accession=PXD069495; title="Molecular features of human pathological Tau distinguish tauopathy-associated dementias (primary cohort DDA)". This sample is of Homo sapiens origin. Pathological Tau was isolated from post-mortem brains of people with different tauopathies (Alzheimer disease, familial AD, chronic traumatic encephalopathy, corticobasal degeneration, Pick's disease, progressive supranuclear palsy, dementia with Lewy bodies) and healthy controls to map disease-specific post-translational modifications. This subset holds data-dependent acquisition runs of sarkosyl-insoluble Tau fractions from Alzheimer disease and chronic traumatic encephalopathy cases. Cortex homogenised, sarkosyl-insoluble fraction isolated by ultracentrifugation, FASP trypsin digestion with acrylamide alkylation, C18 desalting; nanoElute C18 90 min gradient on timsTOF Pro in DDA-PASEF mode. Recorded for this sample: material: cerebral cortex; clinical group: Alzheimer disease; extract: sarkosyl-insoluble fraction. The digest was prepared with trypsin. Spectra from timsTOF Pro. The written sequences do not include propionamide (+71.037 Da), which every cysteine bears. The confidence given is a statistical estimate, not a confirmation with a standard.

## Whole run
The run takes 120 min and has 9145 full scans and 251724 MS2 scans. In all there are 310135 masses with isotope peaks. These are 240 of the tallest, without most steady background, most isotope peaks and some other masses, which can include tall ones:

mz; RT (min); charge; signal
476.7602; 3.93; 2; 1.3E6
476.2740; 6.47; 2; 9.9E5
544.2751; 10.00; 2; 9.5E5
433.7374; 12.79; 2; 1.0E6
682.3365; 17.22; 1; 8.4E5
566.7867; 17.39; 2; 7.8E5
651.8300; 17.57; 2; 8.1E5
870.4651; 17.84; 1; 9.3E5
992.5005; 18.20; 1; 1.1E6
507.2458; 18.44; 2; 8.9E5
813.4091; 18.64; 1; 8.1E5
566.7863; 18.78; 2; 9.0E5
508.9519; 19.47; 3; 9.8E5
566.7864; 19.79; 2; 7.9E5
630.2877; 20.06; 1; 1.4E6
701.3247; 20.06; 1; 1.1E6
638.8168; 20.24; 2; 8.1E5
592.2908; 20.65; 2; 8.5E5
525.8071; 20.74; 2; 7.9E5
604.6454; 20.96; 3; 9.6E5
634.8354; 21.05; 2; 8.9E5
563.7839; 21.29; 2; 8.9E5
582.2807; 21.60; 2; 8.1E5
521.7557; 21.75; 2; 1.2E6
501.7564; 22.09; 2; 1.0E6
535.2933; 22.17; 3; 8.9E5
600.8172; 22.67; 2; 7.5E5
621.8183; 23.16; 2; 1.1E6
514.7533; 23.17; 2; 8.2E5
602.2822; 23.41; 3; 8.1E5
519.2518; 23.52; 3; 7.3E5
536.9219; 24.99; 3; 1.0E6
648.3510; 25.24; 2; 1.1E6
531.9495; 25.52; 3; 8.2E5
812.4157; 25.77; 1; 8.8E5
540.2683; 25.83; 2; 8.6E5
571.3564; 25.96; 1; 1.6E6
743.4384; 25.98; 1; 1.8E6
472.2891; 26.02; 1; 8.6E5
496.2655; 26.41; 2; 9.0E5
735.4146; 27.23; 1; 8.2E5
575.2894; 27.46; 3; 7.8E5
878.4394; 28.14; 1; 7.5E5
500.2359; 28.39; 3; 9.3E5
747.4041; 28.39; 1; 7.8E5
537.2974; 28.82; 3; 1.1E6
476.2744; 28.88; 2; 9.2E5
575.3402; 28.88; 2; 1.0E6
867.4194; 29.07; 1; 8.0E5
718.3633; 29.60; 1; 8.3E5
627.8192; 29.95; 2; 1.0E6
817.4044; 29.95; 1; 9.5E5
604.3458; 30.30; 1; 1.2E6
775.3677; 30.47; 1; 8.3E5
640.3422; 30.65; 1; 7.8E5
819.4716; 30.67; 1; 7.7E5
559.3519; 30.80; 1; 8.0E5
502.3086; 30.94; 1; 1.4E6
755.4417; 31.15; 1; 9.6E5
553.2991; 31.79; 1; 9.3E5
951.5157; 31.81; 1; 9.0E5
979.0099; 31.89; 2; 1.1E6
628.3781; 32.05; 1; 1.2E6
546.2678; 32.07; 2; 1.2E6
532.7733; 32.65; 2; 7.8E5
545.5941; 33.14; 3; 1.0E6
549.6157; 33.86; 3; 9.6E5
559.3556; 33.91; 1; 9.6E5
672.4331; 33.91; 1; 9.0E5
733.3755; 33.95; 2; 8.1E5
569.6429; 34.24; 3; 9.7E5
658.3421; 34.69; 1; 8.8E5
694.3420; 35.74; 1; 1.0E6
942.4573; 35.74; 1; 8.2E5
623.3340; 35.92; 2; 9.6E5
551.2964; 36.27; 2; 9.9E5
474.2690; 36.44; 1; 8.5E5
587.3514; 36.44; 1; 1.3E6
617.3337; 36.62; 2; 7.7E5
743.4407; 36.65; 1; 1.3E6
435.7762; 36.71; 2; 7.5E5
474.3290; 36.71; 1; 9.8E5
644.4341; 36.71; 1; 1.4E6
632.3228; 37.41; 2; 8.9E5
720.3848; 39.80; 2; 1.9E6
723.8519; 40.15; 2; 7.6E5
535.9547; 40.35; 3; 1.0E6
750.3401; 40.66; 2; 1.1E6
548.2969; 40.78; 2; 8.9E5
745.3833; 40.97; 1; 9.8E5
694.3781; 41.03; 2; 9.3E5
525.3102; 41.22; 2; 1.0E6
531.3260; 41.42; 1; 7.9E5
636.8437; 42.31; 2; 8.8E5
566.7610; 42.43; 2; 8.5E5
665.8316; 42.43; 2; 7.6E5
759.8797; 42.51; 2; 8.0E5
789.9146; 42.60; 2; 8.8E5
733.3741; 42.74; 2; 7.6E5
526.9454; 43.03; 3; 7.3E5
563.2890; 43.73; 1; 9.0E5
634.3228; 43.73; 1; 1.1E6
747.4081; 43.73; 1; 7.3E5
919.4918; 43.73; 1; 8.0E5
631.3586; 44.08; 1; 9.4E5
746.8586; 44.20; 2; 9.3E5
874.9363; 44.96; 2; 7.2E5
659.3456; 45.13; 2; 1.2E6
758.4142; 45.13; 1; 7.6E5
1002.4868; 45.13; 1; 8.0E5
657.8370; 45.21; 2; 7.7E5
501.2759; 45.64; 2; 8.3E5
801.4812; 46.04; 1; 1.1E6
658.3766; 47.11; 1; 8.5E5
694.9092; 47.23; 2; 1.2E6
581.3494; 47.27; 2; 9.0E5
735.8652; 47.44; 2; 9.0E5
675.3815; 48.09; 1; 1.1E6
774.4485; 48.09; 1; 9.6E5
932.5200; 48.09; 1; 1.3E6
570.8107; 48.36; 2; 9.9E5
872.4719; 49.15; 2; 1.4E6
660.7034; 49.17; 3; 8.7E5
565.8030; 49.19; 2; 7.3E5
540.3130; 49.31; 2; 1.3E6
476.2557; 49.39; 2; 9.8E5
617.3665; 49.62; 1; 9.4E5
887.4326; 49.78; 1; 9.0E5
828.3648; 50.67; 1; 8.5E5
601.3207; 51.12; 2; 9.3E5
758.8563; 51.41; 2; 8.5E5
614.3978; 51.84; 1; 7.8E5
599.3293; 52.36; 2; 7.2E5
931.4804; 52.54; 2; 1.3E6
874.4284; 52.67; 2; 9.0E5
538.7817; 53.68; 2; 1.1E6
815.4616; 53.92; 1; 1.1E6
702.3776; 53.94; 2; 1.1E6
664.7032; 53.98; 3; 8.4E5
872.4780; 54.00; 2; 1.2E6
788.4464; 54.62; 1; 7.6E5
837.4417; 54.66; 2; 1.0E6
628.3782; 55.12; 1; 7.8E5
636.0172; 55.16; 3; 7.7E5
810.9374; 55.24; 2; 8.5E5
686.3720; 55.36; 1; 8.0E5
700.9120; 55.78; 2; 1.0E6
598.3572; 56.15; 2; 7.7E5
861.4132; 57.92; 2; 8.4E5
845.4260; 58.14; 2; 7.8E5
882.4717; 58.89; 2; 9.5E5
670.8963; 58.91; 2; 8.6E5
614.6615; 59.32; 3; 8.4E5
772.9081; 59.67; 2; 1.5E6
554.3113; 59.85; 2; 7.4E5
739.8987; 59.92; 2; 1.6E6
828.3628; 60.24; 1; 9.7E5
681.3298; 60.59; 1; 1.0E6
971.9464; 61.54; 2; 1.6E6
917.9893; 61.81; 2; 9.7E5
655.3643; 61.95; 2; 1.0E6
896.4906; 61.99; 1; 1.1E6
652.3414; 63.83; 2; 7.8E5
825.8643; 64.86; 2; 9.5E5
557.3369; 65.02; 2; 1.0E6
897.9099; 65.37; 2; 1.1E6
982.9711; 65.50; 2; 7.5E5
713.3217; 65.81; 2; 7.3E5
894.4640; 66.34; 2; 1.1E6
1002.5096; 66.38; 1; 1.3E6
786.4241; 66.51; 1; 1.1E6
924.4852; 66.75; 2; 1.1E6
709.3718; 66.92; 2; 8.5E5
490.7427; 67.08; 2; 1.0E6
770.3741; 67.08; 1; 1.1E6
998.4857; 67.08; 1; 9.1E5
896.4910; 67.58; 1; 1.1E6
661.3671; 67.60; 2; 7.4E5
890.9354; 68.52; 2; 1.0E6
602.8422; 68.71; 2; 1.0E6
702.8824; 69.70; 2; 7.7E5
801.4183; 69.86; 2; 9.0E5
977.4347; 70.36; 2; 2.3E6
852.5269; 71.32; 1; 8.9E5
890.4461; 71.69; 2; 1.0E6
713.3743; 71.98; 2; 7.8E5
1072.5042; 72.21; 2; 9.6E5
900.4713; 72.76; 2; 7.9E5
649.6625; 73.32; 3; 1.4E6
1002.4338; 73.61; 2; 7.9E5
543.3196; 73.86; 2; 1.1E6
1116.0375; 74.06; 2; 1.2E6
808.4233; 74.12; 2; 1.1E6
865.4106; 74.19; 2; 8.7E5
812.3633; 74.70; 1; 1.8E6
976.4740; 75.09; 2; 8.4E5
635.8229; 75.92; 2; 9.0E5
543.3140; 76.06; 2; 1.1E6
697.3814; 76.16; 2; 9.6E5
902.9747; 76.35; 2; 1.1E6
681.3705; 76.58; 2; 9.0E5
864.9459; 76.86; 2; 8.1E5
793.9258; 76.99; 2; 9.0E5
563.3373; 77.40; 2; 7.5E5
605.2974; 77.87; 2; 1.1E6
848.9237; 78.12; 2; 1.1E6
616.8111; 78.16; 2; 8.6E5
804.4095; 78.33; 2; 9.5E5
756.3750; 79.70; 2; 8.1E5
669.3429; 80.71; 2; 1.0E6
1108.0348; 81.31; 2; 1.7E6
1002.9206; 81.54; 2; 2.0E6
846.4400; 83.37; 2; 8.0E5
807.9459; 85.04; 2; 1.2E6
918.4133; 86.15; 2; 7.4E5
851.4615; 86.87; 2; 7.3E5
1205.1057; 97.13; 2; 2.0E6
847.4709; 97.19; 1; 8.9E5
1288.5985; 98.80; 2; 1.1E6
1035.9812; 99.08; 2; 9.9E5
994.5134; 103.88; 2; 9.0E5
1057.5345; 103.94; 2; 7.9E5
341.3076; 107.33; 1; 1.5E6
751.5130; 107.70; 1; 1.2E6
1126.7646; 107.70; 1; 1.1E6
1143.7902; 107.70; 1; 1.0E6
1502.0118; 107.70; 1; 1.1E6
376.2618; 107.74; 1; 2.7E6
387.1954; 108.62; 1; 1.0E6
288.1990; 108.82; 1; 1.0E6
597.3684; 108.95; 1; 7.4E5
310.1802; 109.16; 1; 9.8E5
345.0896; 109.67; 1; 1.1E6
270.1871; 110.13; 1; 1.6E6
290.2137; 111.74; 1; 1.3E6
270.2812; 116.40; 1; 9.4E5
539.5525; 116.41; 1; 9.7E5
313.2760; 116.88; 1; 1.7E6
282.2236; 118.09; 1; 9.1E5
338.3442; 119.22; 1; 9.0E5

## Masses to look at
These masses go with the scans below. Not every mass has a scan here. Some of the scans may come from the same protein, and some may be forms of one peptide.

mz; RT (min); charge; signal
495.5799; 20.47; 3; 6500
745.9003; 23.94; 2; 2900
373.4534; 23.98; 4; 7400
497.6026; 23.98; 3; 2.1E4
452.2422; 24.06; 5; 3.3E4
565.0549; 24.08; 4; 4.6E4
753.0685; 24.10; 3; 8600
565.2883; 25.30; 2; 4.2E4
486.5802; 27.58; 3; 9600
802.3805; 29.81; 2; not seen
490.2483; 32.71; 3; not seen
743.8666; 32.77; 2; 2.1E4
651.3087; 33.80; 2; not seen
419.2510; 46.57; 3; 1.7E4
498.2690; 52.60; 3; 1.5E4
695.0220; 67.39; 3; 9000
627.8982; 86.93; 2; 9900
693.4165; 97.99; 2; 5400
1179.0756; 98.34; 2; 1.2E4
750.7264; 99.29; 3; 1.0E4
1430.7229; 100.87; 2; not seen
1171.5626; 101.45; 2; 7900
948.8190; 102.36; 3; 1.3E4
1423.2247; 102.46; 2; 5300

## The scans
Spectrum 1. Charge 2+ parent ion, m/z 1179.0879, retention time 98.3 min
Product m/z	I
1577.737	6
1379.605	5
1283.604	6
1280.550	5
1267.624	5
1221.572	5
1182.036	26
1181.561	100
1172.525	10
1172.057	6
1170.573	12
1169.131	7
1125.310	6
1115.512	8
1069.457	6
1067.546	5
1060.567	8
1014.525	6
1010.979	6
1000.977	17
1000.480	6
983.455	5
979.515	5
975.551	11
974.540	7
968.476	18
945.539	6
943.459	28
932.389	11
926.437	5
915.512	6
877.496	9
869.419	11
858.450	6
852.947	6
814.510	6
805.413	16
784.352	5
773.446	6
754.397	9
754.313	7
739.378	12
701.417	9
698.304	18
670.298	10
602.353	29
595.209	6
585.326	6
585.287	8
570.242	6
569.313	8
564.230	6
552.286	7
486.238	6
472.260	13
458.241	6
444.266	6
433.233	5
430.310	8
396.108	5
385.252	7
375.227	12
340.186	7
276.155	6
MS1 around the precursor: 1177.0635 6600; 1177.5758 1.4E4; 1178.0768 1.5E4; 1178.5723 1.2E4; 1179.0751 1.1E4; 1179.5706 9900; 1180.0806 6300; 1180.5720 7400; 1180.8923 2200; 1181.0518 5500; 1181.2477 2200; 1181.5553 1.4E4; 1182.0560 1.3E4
Annotated peaks: y2 (276.155); y3 (375.227); a4 (444.266); internal-MLVN (458.241); b4 (472.260); b5-NH3 (552.286); b5 (569.313); y5-NH3 (585.326); y5 (602.353); y6 (701.417); b7 (754.397); y7 (814.510); b8 (869.419); b9 (926.437); y17++ (943.459); y8 (945.539); b10 (983.455); y18++ (1000.480); y9 (1060.567); prec-NH3++ (1170.573); b12-NH3 (1280.550)
Top hit: LLMNPANDGGQWDMLVNIVEK, high

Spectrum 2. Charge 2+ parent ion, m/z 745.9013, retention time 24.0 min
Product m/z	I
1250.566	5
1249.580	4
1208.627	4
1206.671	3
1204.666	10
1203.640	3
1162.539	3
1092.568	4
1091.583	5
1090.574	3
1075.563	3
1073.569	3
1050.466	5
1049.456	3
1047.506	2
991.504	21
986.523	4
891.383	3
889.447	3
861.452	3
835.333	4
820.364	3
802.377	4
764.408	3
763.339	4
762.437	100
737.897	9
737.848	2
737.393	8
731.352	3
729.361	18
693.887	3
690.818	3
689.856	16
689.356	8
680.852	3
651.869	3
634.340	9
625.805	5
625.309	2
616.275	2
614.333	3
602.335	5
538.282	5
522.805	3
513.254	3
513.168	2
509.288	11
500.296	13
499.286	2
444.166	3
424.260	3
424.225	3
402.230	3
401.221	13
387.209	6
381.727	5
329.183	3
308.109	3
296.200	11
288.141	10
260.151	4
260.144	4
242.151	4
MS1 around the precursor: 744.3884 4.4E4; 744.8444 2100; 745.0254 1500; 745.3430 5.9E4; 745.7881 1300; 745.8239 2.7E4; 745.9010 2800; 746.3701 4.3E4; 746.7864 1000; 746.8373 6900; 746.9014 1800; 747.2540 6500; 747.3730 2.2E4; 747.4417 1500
Annotated peaks: a2 (260.144); b2 (288.141); y6++ (381.727); internal-CLV (387.209); b3 (401.221); b4 (500.296); y4 (509.288); y10++ (602.335); b5 (614.333); y11-NH3++ (680.852); y11++ (689.356); b6 (729.361); prec-NH3++ (737.393); prec-NH3++ isotope (737.897); y6 (762.437); y8 (991.504); y9-NH3 (1073.569); y9 (1090.574); y10 (1203.640)
Top hit: ICLVNDPRPQHK, high

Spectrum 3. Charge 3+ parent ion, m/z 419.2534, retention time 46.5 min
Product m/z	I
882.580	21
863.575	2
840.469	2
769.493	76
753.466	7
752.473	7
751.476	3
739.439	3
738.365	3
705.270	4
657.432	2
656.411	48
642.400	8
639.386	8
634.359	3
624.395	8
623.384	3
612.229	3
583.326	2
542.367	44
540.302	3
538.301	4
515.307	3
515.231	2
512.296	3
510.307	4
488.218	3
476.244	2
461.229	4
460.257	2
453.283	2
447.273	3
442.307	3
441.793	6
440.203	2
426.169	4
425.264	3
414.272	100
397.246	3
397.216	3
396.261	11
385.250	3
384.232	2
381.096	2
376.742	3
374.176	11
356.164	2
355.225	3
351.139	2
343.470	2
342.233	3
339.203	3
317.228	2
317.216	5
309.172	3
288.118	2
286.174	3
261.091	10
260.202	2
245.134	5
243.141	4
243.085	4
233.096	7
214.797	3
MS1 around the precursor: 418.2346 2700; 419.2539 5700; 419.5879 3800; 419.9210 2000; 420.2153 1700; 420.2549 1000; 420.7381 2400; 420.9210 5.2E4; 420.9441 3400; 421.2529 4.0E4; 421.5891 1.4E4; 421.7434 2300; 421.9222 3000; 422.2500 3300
Annotated peaks: internal-EM-CO (233.096); internal-MI (245.134); internal-EM (261.091); y3 (317.216); b3-H2O (356.164); b3 (374.176); y7-NH3++ (376.742); y7++ (385.250); y4-H2O (396.261); y4-NH3 (397.246); y4 (414.272); y8++ (441.793); internal-LNKP (453.283); y5 (542.367); y6-NH3 (639.386); y6 (656.411); y7-NH3 (752.473); y7 (769.493); y8 (882.580)
Top hit: LEMILNKPGLK, high

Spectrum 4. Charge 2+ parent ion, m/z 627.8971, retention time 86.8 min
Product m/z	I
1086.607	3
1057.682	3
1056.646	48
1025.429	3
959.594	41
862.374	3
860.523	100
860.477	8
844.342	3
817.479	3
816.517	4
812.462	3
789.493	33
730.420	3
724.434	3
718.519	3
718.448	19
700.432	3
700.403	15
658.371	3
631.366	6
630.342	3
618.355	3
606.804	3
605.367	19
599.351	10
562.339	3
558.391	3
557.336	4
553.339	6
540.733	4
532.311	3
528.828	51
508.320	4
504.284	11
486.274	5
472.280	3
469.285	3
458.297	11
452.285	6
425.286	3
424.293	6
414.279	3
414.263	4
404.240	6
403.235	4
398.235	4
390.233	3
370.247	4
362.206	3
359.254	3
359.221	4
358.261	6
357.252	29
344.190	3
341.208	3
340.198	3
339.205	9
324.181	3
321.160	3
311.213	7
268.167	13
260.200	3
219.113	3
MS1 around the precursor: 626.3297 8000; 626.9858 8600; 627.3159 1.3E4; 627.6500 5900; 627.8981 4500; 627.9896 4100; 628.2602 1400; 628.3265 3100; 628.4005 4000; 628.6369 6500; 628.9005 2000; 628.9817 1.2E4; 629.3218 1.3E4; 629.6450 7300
Annotated peaks: y2 (260.200); internal-PVA (268.167); internal-PVAA (339.205); y3 (357.252); internal-LFT (362.206); internal-AALF (403.235); internal-PVAAL (452.285); y4 (458.297); y10++ (528.828); y5 (605.367); y6-H2O (700.432); y6 (718.448); y7 (789.493); y8 (860.523); y9 (959.594); y10 (1056.646)
Top hit: VVPVAALFTPLK, high

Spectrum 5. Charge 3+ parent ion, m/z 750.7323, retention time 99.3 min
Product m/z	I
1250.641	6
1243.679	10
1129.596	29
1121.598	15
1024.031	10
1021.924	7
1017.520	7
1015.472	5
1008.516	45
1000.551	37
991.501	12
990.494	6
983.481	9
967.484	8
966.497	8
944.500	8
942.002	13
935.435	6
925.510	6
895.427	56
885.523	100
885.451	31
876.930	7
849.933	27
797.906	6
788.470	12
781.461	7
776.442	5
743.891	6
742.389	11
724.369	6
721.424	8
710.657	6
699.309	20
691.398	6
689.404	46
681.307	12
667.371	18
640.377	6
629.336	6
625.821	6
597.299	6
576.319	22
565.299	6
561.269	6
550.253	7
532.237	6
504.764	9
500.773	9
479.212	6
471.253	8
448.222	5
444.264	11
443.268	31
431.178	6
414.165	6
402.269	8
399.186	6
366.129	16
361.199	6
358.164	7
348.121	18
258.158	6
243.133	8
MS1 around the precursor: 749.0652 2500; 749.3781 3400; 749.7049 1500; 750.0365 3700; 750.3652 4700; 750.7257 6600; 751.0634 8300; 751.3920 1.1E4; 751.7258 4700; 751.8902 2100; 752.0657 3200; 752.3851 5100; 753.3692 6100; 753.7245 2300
Annotated peaks: internal-LE (243.133); a2 (258.158); y4 (402.269); internal-DPNS (414.165); y8++ (443.268); y9++ (500.773); y10++ (565.299); y5 (576.319); internal-PVLLED (667.371); b6-H2O (681.307); y6 (689.404); b6 (699.309); y14++ (776.442); y7 (788.470); y8 (885.523); b8 (895.427); y17++ (925.510); b9-H2O (990.494); b9-NH3 (991.501); y9 (1000.551); b9 (1008.516); y19-NH3++ (1024.031); b10 (1121.598); y10 (1129.596); b11 (1250.641)
Top hit: WVDPNSPVLLEDPVLCALAK, high

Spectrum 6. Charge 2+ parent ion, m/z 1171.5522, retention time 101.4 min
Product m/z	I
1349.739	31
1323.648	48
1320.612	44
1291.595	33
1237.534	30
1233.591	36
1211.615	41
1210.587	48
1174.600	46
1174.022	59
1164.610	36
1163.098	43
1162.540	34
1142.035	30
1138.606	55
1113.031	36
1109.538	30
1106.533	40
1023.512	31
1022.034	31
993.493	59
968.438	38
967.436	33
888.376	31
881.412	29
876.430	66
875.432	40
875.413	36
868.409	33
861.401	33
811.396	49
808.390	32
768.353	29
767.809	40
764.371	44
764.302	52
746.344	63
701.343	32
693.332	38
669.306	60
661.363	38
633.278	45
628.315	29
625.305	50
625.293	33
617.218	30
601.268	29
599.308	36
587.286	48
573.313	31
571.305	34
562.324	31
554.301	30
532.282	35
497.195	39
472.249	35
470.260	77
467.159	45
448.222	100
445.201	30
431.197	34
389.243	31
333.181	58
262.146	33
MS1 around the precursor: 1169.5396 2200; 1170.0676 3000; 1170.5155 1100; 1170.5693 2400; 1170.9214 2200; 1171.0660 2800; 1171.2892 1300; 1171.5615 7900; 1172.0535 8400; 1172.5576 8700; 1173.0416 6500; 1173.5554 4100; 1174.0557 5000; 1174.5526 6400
Annotated peaks: y3-NH3 (431.197); y3 (448.222); b4 (470.260); a5 (571.305); b5 (599.308); b7 (875.413); prec-H2O++ (1162.540); y9 (1233.591); y10 (1320.612)
Top hit: LNIEEFEFSQSYLFFWDK, fairly high

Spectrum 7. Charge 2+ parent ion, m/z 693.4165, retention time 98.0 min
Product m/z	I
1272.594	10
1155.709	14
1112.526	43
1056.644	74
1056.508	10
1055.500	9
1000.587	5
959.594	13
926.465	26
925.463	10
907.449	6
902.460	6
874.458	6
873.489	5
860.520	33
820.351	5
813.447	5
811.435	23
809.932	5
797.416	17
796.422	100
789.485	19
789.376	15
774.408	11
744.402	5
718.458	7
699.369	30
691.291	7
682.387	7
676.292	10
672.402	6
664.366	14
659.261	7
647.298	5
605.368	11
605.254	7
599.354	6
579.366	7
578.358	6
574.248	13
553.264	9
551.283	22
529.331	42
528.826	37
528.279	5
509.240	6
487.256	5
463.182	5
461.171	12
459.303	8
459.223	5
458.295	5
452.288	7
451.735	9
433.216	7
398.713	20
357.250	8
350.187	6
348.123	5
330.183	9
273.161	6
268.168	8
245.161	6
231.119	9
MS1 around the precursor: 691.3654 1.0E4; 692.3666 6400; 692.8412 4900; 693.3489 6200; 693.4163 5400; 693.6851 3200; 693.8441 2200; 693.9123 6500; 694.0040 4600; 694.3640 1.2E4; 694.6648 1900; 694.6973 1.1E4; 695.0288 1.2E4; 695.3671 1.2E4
Relative to scan 4, this peptide measures about 131.04 Da heavier. Shared peaks include that scan's y4, y5, y6, y7, y8, y9, y10 and y10++.
Annotated peaks: b2 (231.119); b3 (330.183); y3 (357.250); internal-PVAAL (452.288); y4 (458.295); y10++ (528.826); y10++ isotope (529.331); y11++ (578.358); internal-PVAALF (599.354); y5 (605.368); y6 (718.458); y7 (789.485); y8 (860.520); y9 (959.594); y10 (1056.644); y11 (1155.709)
Top hit: MVVPVAALFTPLK, high

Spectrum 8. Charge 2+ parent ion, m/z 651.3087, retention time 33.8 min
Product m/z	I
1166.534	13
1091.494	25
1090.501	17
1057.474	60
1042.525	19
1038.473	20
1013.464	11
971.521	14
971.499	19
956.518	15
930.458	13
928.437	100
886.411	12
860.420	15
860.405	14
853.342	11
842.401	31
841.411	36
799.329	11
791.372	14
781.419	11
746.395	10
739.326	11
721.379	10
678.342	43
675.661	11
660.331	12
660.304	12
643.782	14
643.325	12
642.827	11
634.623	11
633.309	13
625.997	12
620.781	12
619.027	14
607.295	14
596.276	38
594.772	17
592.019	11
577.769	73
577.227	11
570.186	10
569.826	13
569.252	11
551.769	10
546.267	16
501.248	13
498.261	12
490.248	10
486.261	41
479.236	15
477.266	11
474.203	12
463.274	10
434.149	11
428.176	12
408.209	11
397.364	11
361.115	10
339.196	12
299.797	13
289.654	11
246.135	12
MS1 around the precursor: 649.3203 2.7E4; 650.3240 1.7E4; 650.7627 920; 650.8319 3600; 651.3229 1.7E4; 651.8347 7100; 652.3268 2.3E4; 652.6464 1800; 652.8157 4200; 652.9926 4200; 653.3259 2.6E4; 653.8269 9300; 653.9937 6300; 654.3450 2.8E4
Annotated peaks: y10-NH3++ (569.252); y10++ (577.769); y6-H2O (660.331); y6 (678.342); y7 (841.411); y8 (928.437); y9 (1057.474)
Top hit: FPESYTTEATR, high

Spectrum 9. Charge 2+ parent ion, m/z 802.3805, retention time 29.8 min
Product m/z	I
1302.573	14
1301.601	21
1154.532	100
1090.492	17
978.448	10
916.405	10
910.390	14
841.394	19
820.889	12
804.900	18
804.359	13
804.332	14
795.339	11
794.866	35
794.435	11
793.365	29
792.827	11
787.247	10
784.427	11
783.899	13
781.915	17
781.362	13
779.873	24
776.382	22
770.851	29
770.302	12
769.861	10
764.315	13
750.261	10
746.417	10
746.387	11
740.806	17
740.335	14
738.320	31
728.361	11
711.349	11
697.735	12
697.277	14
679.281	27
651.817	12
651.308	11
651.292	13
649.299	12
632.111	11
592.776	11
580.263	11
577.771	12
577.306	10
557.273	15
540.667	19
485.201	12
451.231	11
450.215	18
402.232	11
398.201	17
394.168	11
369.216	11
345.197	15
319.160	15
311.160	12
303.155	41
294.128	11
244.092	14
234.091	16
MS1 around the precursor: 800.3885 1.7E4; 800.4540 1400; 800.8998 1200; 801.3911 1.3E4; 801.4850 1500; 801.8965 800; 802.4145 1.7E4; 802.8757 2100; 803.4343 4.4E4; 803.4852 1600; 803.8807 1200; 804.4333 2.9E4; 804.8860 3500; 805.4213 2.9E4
Annotated peaks: b3 (450.215); y10++ (577.771); y11++ (651.308); y12++ (738.320); prec-H2O++ (793.365); y7 (841.394); y10 (1154.532); y11 (1301.601)
Top hit: KCFPESYTTEATR, fairly high

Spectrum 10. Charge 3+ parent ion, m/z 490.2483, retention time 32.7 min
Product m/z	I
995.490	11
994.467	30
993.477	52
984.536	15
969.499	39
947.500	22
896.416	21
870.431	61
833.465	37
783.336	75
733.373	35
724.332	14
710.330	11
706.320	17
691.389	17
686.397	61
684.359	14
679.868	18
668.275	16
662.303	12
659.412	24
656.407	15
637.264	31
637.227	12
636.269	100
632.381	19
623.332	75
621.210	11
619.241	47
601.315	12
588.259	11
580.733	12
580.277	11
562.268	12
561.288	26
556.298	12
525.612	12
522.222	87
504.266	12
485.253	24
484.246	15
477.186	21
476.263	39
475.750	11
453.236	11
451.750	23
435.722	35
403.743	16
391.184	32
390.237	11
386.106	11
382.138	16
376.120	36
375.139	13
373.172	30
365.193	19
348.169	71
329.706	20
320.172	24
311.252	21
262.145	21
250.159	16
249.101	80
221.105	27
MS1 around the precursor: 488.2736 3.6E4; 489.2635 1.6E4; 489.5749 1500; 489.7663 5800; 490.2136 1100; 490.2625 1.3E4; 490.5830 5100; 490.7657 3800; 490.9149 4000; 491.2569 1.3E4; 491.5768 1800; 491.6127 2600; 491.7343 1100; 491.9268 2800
Annotated peaks: a2 (221.105); b2 (249.101); y2 (262.145); a3 (320.172); b3 (348.169); y3-H2O (373.172); internal-MED (376.120); y3 (391.184); y11+++ (453.236); b4 (476.263); prec-H2O+++ (484.246); y4 (522.222); b5-NH3 (556.298); y9++ (561.288); y5-NH3 (619.241); y5 (636.269); b6 (686.397); y6 (783.336); b7 (833.465); y7 (896.416); b8 (947.500); y8 (993.477)
Top hit: [Glu->pyro-Glu]-EHVKPLFNMEDK, medium

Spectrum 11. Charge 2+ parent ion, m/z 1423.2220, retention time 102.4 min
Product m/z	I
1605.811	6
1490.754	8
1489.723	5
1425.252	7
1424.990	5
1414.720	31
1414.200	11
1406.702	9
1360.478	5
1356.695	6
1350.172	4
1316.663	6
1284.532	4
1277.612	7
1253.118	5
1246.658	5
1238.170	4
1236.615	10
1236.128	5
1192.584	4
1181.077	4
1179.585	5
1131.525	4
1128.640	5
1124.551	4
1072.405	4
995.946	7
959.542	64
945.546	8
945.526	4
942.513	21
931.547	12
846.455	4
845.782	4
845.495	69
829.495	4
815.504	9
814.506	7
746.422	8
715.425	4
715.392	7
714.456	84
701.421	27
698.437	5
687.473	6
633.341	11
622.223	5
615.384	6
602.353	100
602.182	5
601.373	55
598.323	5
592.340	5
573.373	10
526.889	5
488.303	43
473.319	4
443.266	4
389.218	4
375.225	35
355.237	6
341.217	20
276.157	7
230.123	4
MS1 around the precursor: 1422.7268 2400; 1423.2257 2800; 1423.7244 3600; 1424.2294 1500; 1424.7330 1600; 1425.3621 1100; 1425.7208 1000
Against scan 1, this peptide measures about 488.27 Da heavier. Shared peaks include scan 1's y2, y3, y5, y6, y7 and y8.
Annotated peaks: y2 (276.157); b3 (341.217); y3 (375.225); internal-QFL (389.218); b5 (601.373); y5 (602.353); y6 (701.421); b6 (714.456); y7 (814.506); b7 (845.495); a8 (931.547); b8-NH3 (942.513); y8 (945.546); b8 (959.542); y21++ (1179.585); y10 (1246.658); y22++ (1253.118); b12 (1356.695)
Top hit: LVQFLLMNPANDGGQ[Deamidated]WDMLVNIVEK, low; or LVQFLLMNPAN[Deamidated]DGGQWDMLVNIVEK, very low; or LVQFLLMNPANDGGQWDMLVNIVEK at M+1, very low

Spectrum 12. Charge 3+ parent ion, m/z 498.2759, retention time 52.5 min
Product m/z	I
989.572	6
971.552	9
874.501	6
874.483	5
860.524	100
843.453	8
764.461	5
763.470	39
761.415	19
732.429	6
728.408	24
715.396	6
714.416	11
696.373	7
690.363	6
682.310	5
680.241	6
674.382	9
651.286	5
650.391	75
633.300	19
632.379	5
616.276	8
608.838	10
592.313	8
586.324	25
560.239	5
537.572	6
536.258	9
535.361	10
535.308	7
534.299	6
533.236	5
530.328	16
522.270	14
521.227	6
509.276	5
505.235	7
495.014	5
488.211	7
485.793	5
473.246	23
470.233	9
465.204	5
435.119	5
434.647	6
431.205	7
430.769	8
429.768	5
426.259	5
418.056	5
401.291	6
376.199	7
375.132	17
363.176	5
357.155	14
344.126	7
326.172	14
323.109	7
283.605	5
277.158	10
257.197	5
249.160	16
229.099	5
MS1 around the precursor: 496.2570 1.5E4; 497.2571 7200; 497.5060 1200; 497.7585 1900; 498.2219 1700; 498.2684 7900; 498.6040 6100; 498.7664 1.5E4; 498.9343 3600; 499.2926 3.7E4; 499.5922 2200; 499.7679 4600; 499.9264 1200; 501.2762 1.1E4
Annotated peaks: a2 (249.160); y2-H2O (257.197); b2 (277.158); internal-PID (326.172); internal-NNQ (357.155); y7++ (430.769); y8-H2O++ (485.793); b4-NH3 (488.211); b4 (505.235); y4 (535.361); internal-PIDFL (586.324); y10++ (608.838); b5-NH3 (616.276); y5-H2O (632.379); b5 (633.300); y5 (650.391); y11++ (690.363); internal-PIDFLK (714.416); y6 (763.470); y7 (860.524); y8-NH3 (971.552)
Top hit: LYNNQPIDFLKK, high

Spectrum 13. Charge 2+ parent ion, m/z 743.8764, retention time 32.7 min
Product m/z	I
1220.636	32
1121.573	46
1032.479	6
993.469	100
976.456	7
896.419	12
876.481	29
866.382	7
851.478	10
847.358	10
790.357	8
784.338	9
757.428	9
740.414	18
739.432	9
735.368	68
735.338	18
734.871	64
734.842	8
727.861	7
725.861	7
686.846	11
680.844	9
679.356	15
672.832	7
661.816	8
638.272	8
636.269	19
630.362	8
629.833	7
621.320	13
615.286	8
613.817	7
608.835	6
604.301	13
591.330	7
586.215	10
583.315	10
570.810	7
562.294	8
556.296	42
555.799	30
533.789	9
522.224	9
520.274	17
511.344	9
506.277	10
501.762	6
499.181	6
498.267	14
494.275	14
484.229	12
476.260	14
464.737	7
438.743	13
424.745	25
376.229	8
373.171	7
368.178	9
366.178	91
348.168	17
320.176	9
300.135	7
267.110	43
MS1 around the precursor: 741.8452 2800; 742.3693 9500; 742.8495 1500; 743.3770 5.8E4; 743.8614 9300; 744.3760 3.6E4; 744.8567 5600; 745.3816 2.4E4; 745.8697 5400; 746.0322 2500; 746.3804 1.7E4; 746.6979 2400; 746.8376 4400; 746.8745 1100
Annotated peaks: b2 (267.110); b3-H2O (348.168); b3 (366.178); y3-H2O (373.171); b4-H2O (476.260); b4 (494.275); y4 (522.224); b5 (591.330); b10-H2O++ (604.301); y5 (636.269); b11-H2O++ (661.816); y11++ (679.356); prec-H2O++ (734.871); prec-NH3++ (735.368); b7 (851.478); y7 (896.419); y8-NH3 (976.456); y8 (993.469); y9 (1121.573); y10 (1220.636)
Top hit: EHVKPLFNMEDK, high

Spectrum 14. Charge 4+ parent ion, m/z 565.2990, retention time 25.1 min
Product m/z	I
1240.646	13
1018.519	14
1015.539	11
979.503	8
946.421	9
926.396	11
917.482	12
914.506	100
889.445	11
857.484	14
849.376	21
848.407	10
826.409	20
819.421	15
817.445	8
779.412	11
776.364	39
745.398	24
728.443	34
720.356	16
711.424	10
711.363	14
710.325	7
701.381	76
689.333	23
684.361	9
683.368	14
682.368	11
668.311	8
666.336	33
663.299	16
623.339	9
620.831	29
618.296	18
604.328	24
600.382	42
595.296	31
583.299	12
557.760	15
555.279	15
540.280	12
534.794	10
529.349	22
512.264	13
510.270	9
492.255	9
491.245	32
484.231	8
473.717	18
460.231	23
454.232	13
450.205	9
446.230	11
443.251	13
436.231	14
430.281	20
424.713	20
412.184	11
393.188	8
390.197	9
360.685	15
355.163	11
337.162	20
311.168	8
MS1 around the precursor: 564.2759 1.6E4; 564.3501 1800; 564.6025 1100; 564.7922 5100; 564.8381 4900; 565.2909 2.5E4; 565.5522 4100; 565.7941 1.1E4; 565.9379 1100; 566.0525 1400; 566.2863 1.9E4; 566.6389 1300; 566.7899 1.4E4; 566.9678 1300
Annotated peaks: b3 (337.162); internal-PQE (355.163); y3 (390.197); internal-PQEG (412.184); b7++ (424.713); b4 (436.231); internal-VPQE (454.232); b8++ (460.231); internal-FQHA (484.231); y4 (491.245); internal-QHVF (512.264); internal-PQEGK (540.280); internal-PITNQ[Deamidated] (555.279); b5 (583.299); y5 (604.328); y11++ (620.831); y6-H2O (683.368); y6-NH3 (684.361); y6 (701.381); b6 (711.363); b15-NH3++ (819.421); b7 (848.407); y9 (1015.539); b9 (1018.519); y11 (1240.646)
Top hit: AQHVFQHAVPQEGKPITNQ[Deamidated]K, low; or AQHVFQHAVPQEGKPITN[Deamidated]QK, low

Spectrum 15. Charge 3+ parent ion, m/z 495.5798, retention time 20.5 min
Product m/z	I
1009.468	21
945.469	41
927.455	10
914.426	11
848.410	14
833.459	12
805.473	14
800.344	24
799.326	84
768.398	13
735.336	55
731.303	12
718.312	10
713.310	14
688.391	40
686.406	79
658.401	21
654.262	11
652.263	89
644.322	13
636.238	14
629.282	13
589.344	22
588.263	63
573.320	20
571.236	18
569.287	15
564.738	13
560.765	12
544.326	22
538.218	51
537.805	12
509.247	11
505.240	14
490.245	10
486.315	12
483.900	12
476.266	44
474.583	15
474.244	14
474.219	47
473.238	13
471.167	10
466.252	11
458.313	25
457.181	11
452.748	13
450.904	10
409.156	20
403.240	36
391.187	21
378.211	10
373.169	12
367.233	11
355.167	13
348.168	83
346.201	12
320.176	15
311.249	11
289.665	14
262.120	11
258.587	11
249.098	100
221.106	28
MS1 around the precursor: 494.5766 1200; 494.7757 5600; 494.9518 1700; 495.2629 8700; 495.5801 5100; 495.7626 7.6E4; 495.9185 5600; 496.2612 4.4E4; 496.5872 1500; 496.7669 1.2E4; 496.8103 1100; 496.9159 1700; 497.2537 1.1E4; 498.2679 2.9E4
Annotated peaks: a2 (221.106); b2 (249.098); internal-FN (262.120); a3 (320.176); b3 (348.168); y3-H2O (373.169); y3 (391.187); internal-FNM[Oxidation] (409.156); y8-CH4SO++ (473.238); y4-CH4SO (474.219); prec-CH4SO+++ (474.244); b4 (476.266); y8++ (505.240); y4 (538.218); y9-NH3++ (560.765); y9++ (569.287); b5 (573.320); y5-CH4SO (588.263); y5 (652.263); b6 (686.406); y6-CH4SO (735.336); y6 (799.326); a7 (805.473); b7 (833.459); y8-CH4SO (945.469); y8 (1009.468)
Top hit: [Glu->pyro-Glu]-EHVKPLFNM[Oxidation]EDK, medium

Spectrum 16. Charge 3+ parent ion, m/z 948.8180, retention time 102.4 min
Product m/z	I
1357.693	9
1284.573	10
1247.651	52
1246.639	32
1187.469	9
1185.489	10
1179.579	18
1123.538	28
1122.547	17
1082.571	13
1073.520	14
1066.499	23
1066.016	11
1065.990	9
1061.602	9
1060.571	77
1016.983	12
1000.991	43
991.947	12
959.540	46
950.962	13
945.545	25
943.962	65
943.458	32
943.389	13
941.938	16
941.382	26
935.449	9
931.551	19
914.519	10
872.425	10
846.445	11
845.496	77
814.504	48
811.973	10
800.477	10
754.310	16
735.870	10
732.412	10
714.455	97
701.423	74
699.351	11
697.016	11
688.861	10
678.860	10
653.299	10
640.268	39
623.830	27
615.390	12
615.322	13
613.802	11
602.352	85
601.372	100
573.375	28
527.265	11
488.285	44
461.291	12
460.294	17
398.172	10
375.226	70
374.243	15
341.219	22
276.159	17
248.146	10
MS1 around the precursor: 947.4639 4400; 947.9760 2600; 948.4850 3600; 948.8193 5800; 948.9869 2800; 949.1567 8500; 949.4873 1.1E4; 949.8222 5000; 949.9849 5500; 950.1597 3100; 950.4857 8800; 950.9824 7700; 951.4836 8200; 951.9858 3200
Relative to scan 1, the neutral mass is about 487.27 Da heavier. Shared peaks include scan 1's y2, y3, y5, y6, y7, y8, y9 and y17++. Moved by the same mass: scan 1's b4 to 959.540 (b8 here).
Annotated peaks: y2 (276.159); b3 (341.219); internal-FLL (374.243); y3 (375.226); a4 (460.294); b4 (488.285); a5 (573.375); b5 (601.372); y5 (602.352); y10-NH3++ (615.322); y10++ (623.830); y11-H2O++ (678.860); y6 (701.423); b6 (714.455); y13-H2O++ (735.870); y7 (814.504); b7 (845.496); y17++ (943.458); y17++ isotope (943.962); y8 (945.545); b8 (959.540); y9 (1060.571); y20++ (1122.547); y11-NH3 (1357.693)
Top hit: LVQFLLMNPANDGGQWDMLVNIVEK, high

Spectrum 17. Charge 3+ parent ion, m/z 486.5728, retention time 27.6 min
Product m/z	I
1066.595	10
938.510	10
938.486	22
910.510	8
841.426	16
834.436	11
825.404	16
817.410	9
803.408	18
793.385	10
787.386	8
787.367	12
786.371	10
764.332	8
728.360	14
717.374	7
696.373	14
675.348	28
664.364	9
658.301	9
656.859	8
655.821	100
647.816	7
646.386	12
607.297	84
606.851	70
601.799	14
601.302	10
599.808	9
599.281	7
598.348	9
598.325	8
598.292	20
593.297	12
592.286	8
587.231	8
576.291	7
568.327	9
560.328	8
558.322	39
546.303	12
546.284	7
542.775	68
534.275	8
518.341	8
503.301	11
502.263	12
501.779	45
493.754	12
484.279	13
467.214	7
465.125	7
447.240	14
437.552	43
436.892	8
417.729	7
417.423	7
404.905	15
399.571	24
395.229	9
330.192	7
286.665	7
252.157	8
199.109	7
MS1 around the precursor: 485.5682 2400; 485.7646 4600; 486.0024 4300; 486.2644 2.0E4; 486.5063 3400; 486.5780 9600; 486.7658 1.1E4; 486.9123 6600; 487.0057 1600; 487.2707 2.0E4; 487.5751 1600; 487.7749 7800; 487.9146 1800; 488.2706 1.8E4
Annotated peaks: y4++ (252.157); y7++ (417.729); y11+++ (437.552); y4 (503.301); y9++ (542.775); y10-H2O++ (598.292); y10++ (607.297); y11++ (655.821); y7-NH3 (817.410); y7 (834.436)
Top hit: FPESYTTEATRR, medium

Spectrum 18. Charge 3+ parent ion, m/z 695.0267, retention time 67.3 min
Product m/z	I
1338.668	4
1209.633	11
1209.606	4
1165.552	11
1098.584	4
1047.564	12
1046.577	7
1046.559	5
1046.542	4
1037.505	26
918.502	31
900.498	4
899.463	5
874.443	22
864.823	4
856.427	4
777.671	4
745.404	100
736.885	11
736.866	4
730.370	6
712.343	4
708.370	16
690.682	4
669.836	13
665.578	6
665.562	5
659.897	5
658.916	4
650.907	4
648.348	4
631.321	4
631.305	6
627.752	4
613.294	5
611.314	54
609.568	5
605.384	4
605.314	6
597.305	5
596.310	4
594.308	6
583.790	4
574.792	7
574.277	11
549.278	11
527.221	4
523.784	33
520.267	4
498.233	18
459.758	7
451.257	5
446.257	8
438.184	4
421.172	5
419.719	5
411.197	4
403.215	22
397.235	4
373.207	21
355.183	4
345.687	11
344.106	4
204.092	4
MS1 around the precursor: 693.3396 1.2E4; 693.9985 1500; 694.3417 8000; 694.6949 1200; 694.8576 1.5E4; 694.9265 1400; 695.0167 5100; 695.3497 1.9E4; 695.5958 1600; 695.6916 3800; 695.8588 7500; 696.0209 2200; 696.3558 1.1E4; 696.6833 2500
Annotated peaks: b6-H2O++ (345.687); y6++ (373.207); b7++ (403.215); internal-QYE (421.172); b8++ (459.758); b4 (498.233); b9++ (523.784); y4 (549.278); y9-H2O++ (574.277); b10-H2O++ (596.310); b10++ (605.314); b5 (611.314); internal-PIQYE (631.305); y5-NH3 (631.321); y5 (648.348); b11++ (669.836); b6 (708.370); y12++ (736.885); y6 (745.404); y7-H2O (856.427); y7 (874.443); y15++ (899.463); b8-H2O (900.498); b8 (918.502); y8 (1037.505); b9 (1046.559); y9 (1165.552); b10 (1209.633); b11 (1338.668)
Top hit: ERPDLPPIQYEPVLCSR, high

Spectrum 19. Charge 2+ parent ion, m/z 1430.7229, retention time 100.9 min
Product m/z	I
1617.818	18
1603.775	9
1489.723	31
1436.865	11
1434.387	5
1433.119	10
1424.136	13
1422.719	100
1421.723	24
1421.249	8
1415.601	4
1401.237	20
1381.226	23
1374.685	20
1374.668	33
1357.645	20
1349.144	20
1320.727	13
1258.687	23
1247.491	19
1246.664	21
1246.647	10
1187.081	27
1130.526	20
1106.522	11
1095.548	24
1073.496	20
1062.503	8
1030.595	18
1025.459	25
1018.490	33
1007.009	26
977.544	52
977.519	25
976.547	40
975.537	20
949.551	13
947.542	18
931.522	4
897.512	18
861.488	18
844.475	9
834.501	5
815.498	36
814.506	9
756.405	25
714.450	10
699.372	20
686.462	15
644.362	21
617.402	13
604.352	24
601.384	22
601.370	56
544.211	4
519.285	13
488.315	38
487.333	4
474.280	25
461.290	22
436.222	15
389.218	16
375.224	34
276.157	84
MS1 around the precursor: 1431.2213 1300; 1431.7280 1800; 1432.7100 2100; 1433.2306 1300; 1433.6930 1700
Compared with scan 16, this peptide measures about 16.00 Da heavier. Recurring here: scan 16's b5, b6, y2, y3 and y7. Moved by the same mass, divided by the ion's charge: scan 16's b7 to 861.488, b8 to 975.537, y20++ to 1130.526.
Annotated peaks: y2 (276.157); y3 (375.224); internal-QFL (389.218); y4 (488.315); b5 (601.370); a6 (686.462); b6 (714.450); y7 (814.506); b7-NH3 (844.475); b7 (861.488); a8 (947.542); b8 (975.537); y20++ (1130.526); y21++ (1187.081); y10 (1246.647); y11 (1374.685); prec-H2O++ (1421.723); y14 (1603.775)
Top hit: LVQFLLM[Oxidation]NPANDGGQWDMLVNIVEK, high

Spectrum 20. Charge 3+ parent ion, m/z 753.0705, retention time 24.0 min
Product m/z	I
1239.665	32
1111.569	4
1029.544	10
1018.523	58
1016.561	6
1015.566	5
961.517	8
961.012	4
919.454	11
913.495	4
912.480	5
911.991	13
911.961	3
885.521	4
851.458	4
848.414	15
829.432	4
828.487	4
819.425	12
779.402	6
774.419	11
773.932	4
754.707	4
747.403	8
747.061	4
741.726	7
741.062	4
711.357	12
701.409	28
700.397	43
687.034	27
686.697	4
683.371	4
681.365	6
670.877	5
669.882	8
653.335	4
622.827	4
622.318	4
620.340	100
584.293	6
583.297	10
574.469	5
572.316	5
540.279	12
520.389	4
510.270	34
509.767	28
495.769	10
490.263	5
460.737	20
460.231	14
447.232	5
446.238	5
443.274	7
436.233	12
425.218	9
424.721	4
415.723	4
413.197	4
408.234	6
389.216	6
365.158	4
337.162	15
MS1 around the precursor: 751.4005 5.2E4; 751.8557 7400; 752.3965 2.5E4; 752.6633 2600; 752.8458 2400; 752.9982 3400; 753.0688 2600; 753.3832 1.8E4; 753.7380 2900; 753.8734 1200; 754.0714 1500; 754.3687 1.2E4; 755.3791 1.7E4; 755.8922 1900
Annotated peaks: b3 (337.162); y3 (389.216); a4 (408.234); internal-FQH (413.197); b4 (436.233); b8++ (460.231); y4 (490.263); b9++ (509.767); b9++ isotope (510.270); internal-PQEGK (540.279); b5 (583.297); y11++ (620.340); b11++ (622.318); y12++ (669.882); y6-NH3 (683.371); y6 (700.397); b6 (711.357); prec-H2O+++ (747.061); prec-NH3+++ (747.403); y14++ (773.932); b14++ (779.402); b15-NH3++ (819.425); y7 (828.487); y15-NH3++ (829.432); b7 (848.414); y8 (885.521); b8 (919.454); y17++ (961.012); b9 (1018.523); y18++ (1029.544); y11 (1239.665)
Top hit: AQHVFQHAVPQEGKPITNQK, high

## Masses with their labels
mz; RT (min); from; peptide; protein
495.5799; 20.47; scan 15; [Glu->pyro-Glu]-EHVKPLFNM[Oxidation]EDK (uncertain); BLMH, if the peptide is right
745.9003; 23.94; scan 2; ICLVNDPRPQHK; BLMH
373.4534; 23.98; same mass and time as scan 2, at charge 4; ICLVNDPRPQHK; BLMH
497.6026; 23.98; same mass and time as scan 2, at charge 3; ICLVNDPRPQHK; BLMH
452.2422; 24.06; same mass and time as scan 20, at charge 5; AQHVFQHAVPQEGKPITNQK; BLMH
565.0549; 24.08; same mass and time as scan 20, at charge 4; AQHVFQHAVPQEGKPITNQK; BLMH
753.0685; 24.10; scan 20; AQHVFQHAVPQEGKPITNQK; BLMH
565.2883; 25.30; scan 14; AQHVFQHAVPQEGKPITNQ[Deamidated]K (site uncertain); BLMH
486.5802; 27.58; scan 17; FPESYTTEATRR (uncertain); BLMH, if the peptide is right
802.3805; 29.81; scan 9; KCFPESYTTEATR; BLMH
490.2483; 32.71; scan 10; [Glu->pyro-Glu]-EHVKPLFNMEDK (uncertain); BLMH, if the peptide is right
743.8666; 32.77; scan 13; EHVKPLFNMEDK; BLMH
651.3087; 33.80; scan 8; FPESYTTEATR; BLMH
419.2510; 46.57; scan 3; LEMILNKPGLK; AKR1C1 (or a close relative)
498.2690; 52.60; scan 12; LYNNQPIDFLKK; BLMH
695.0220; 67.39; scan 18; ERPDLPPIQYEPVLCSR; SEC23A
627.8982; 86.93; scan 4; VVPVAALFTPLK; SEC23A
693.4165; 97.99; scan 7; MVVPVAALFTPLK; SEC23A
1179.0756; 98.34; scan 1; LLMNPANDGGQWDMLVNIVEK; BLMH
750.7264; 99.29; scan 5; WVDPNSPVLLEDPVLCALAK; AKR1C1 (or a close relative)
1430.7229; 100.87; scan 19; LVQFLLM[Oxidation]NPANDGGQWDMLVNIVEK; BLMH
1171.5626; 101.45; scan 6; LNIEEFEFSQSYLFFWDK; BLMH
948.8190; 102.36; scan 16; LVQFLLMNPANDGGQWDMLVNIVEK; BLMH
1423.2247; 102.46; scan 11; LVQFLLMNPANDGGQ[Deamidated]WDMLVNIVEK (modification uncertain); BLMH

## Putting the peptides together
- Scans 1, 2, 6, 8, 9, 11, 12, 13, 14, 16, 19 and 20: 9 peptides of Bleomycin hydrolase (BLMH, Q13867). These scans cover residues 49-68, 90-107, 132-156, 163-175, 256-279 and 299-310 of its 455 residues. Scans 10, 15 and 17 may belong here too.
- Scans 3 and 5: 2 peptides of Aldo-keto reductase family 1 member C1 (AKR1C1, Q04828). These scans cover residues 173-183 and 227-246 of its 323 residues. Each could also come from a close relative.
- Scans 4, 7 and 18: 3 peptides of Protein transport protein Sec23A (SEC23A, Q15436). These scans cover residues 34-63 of its 765 residues.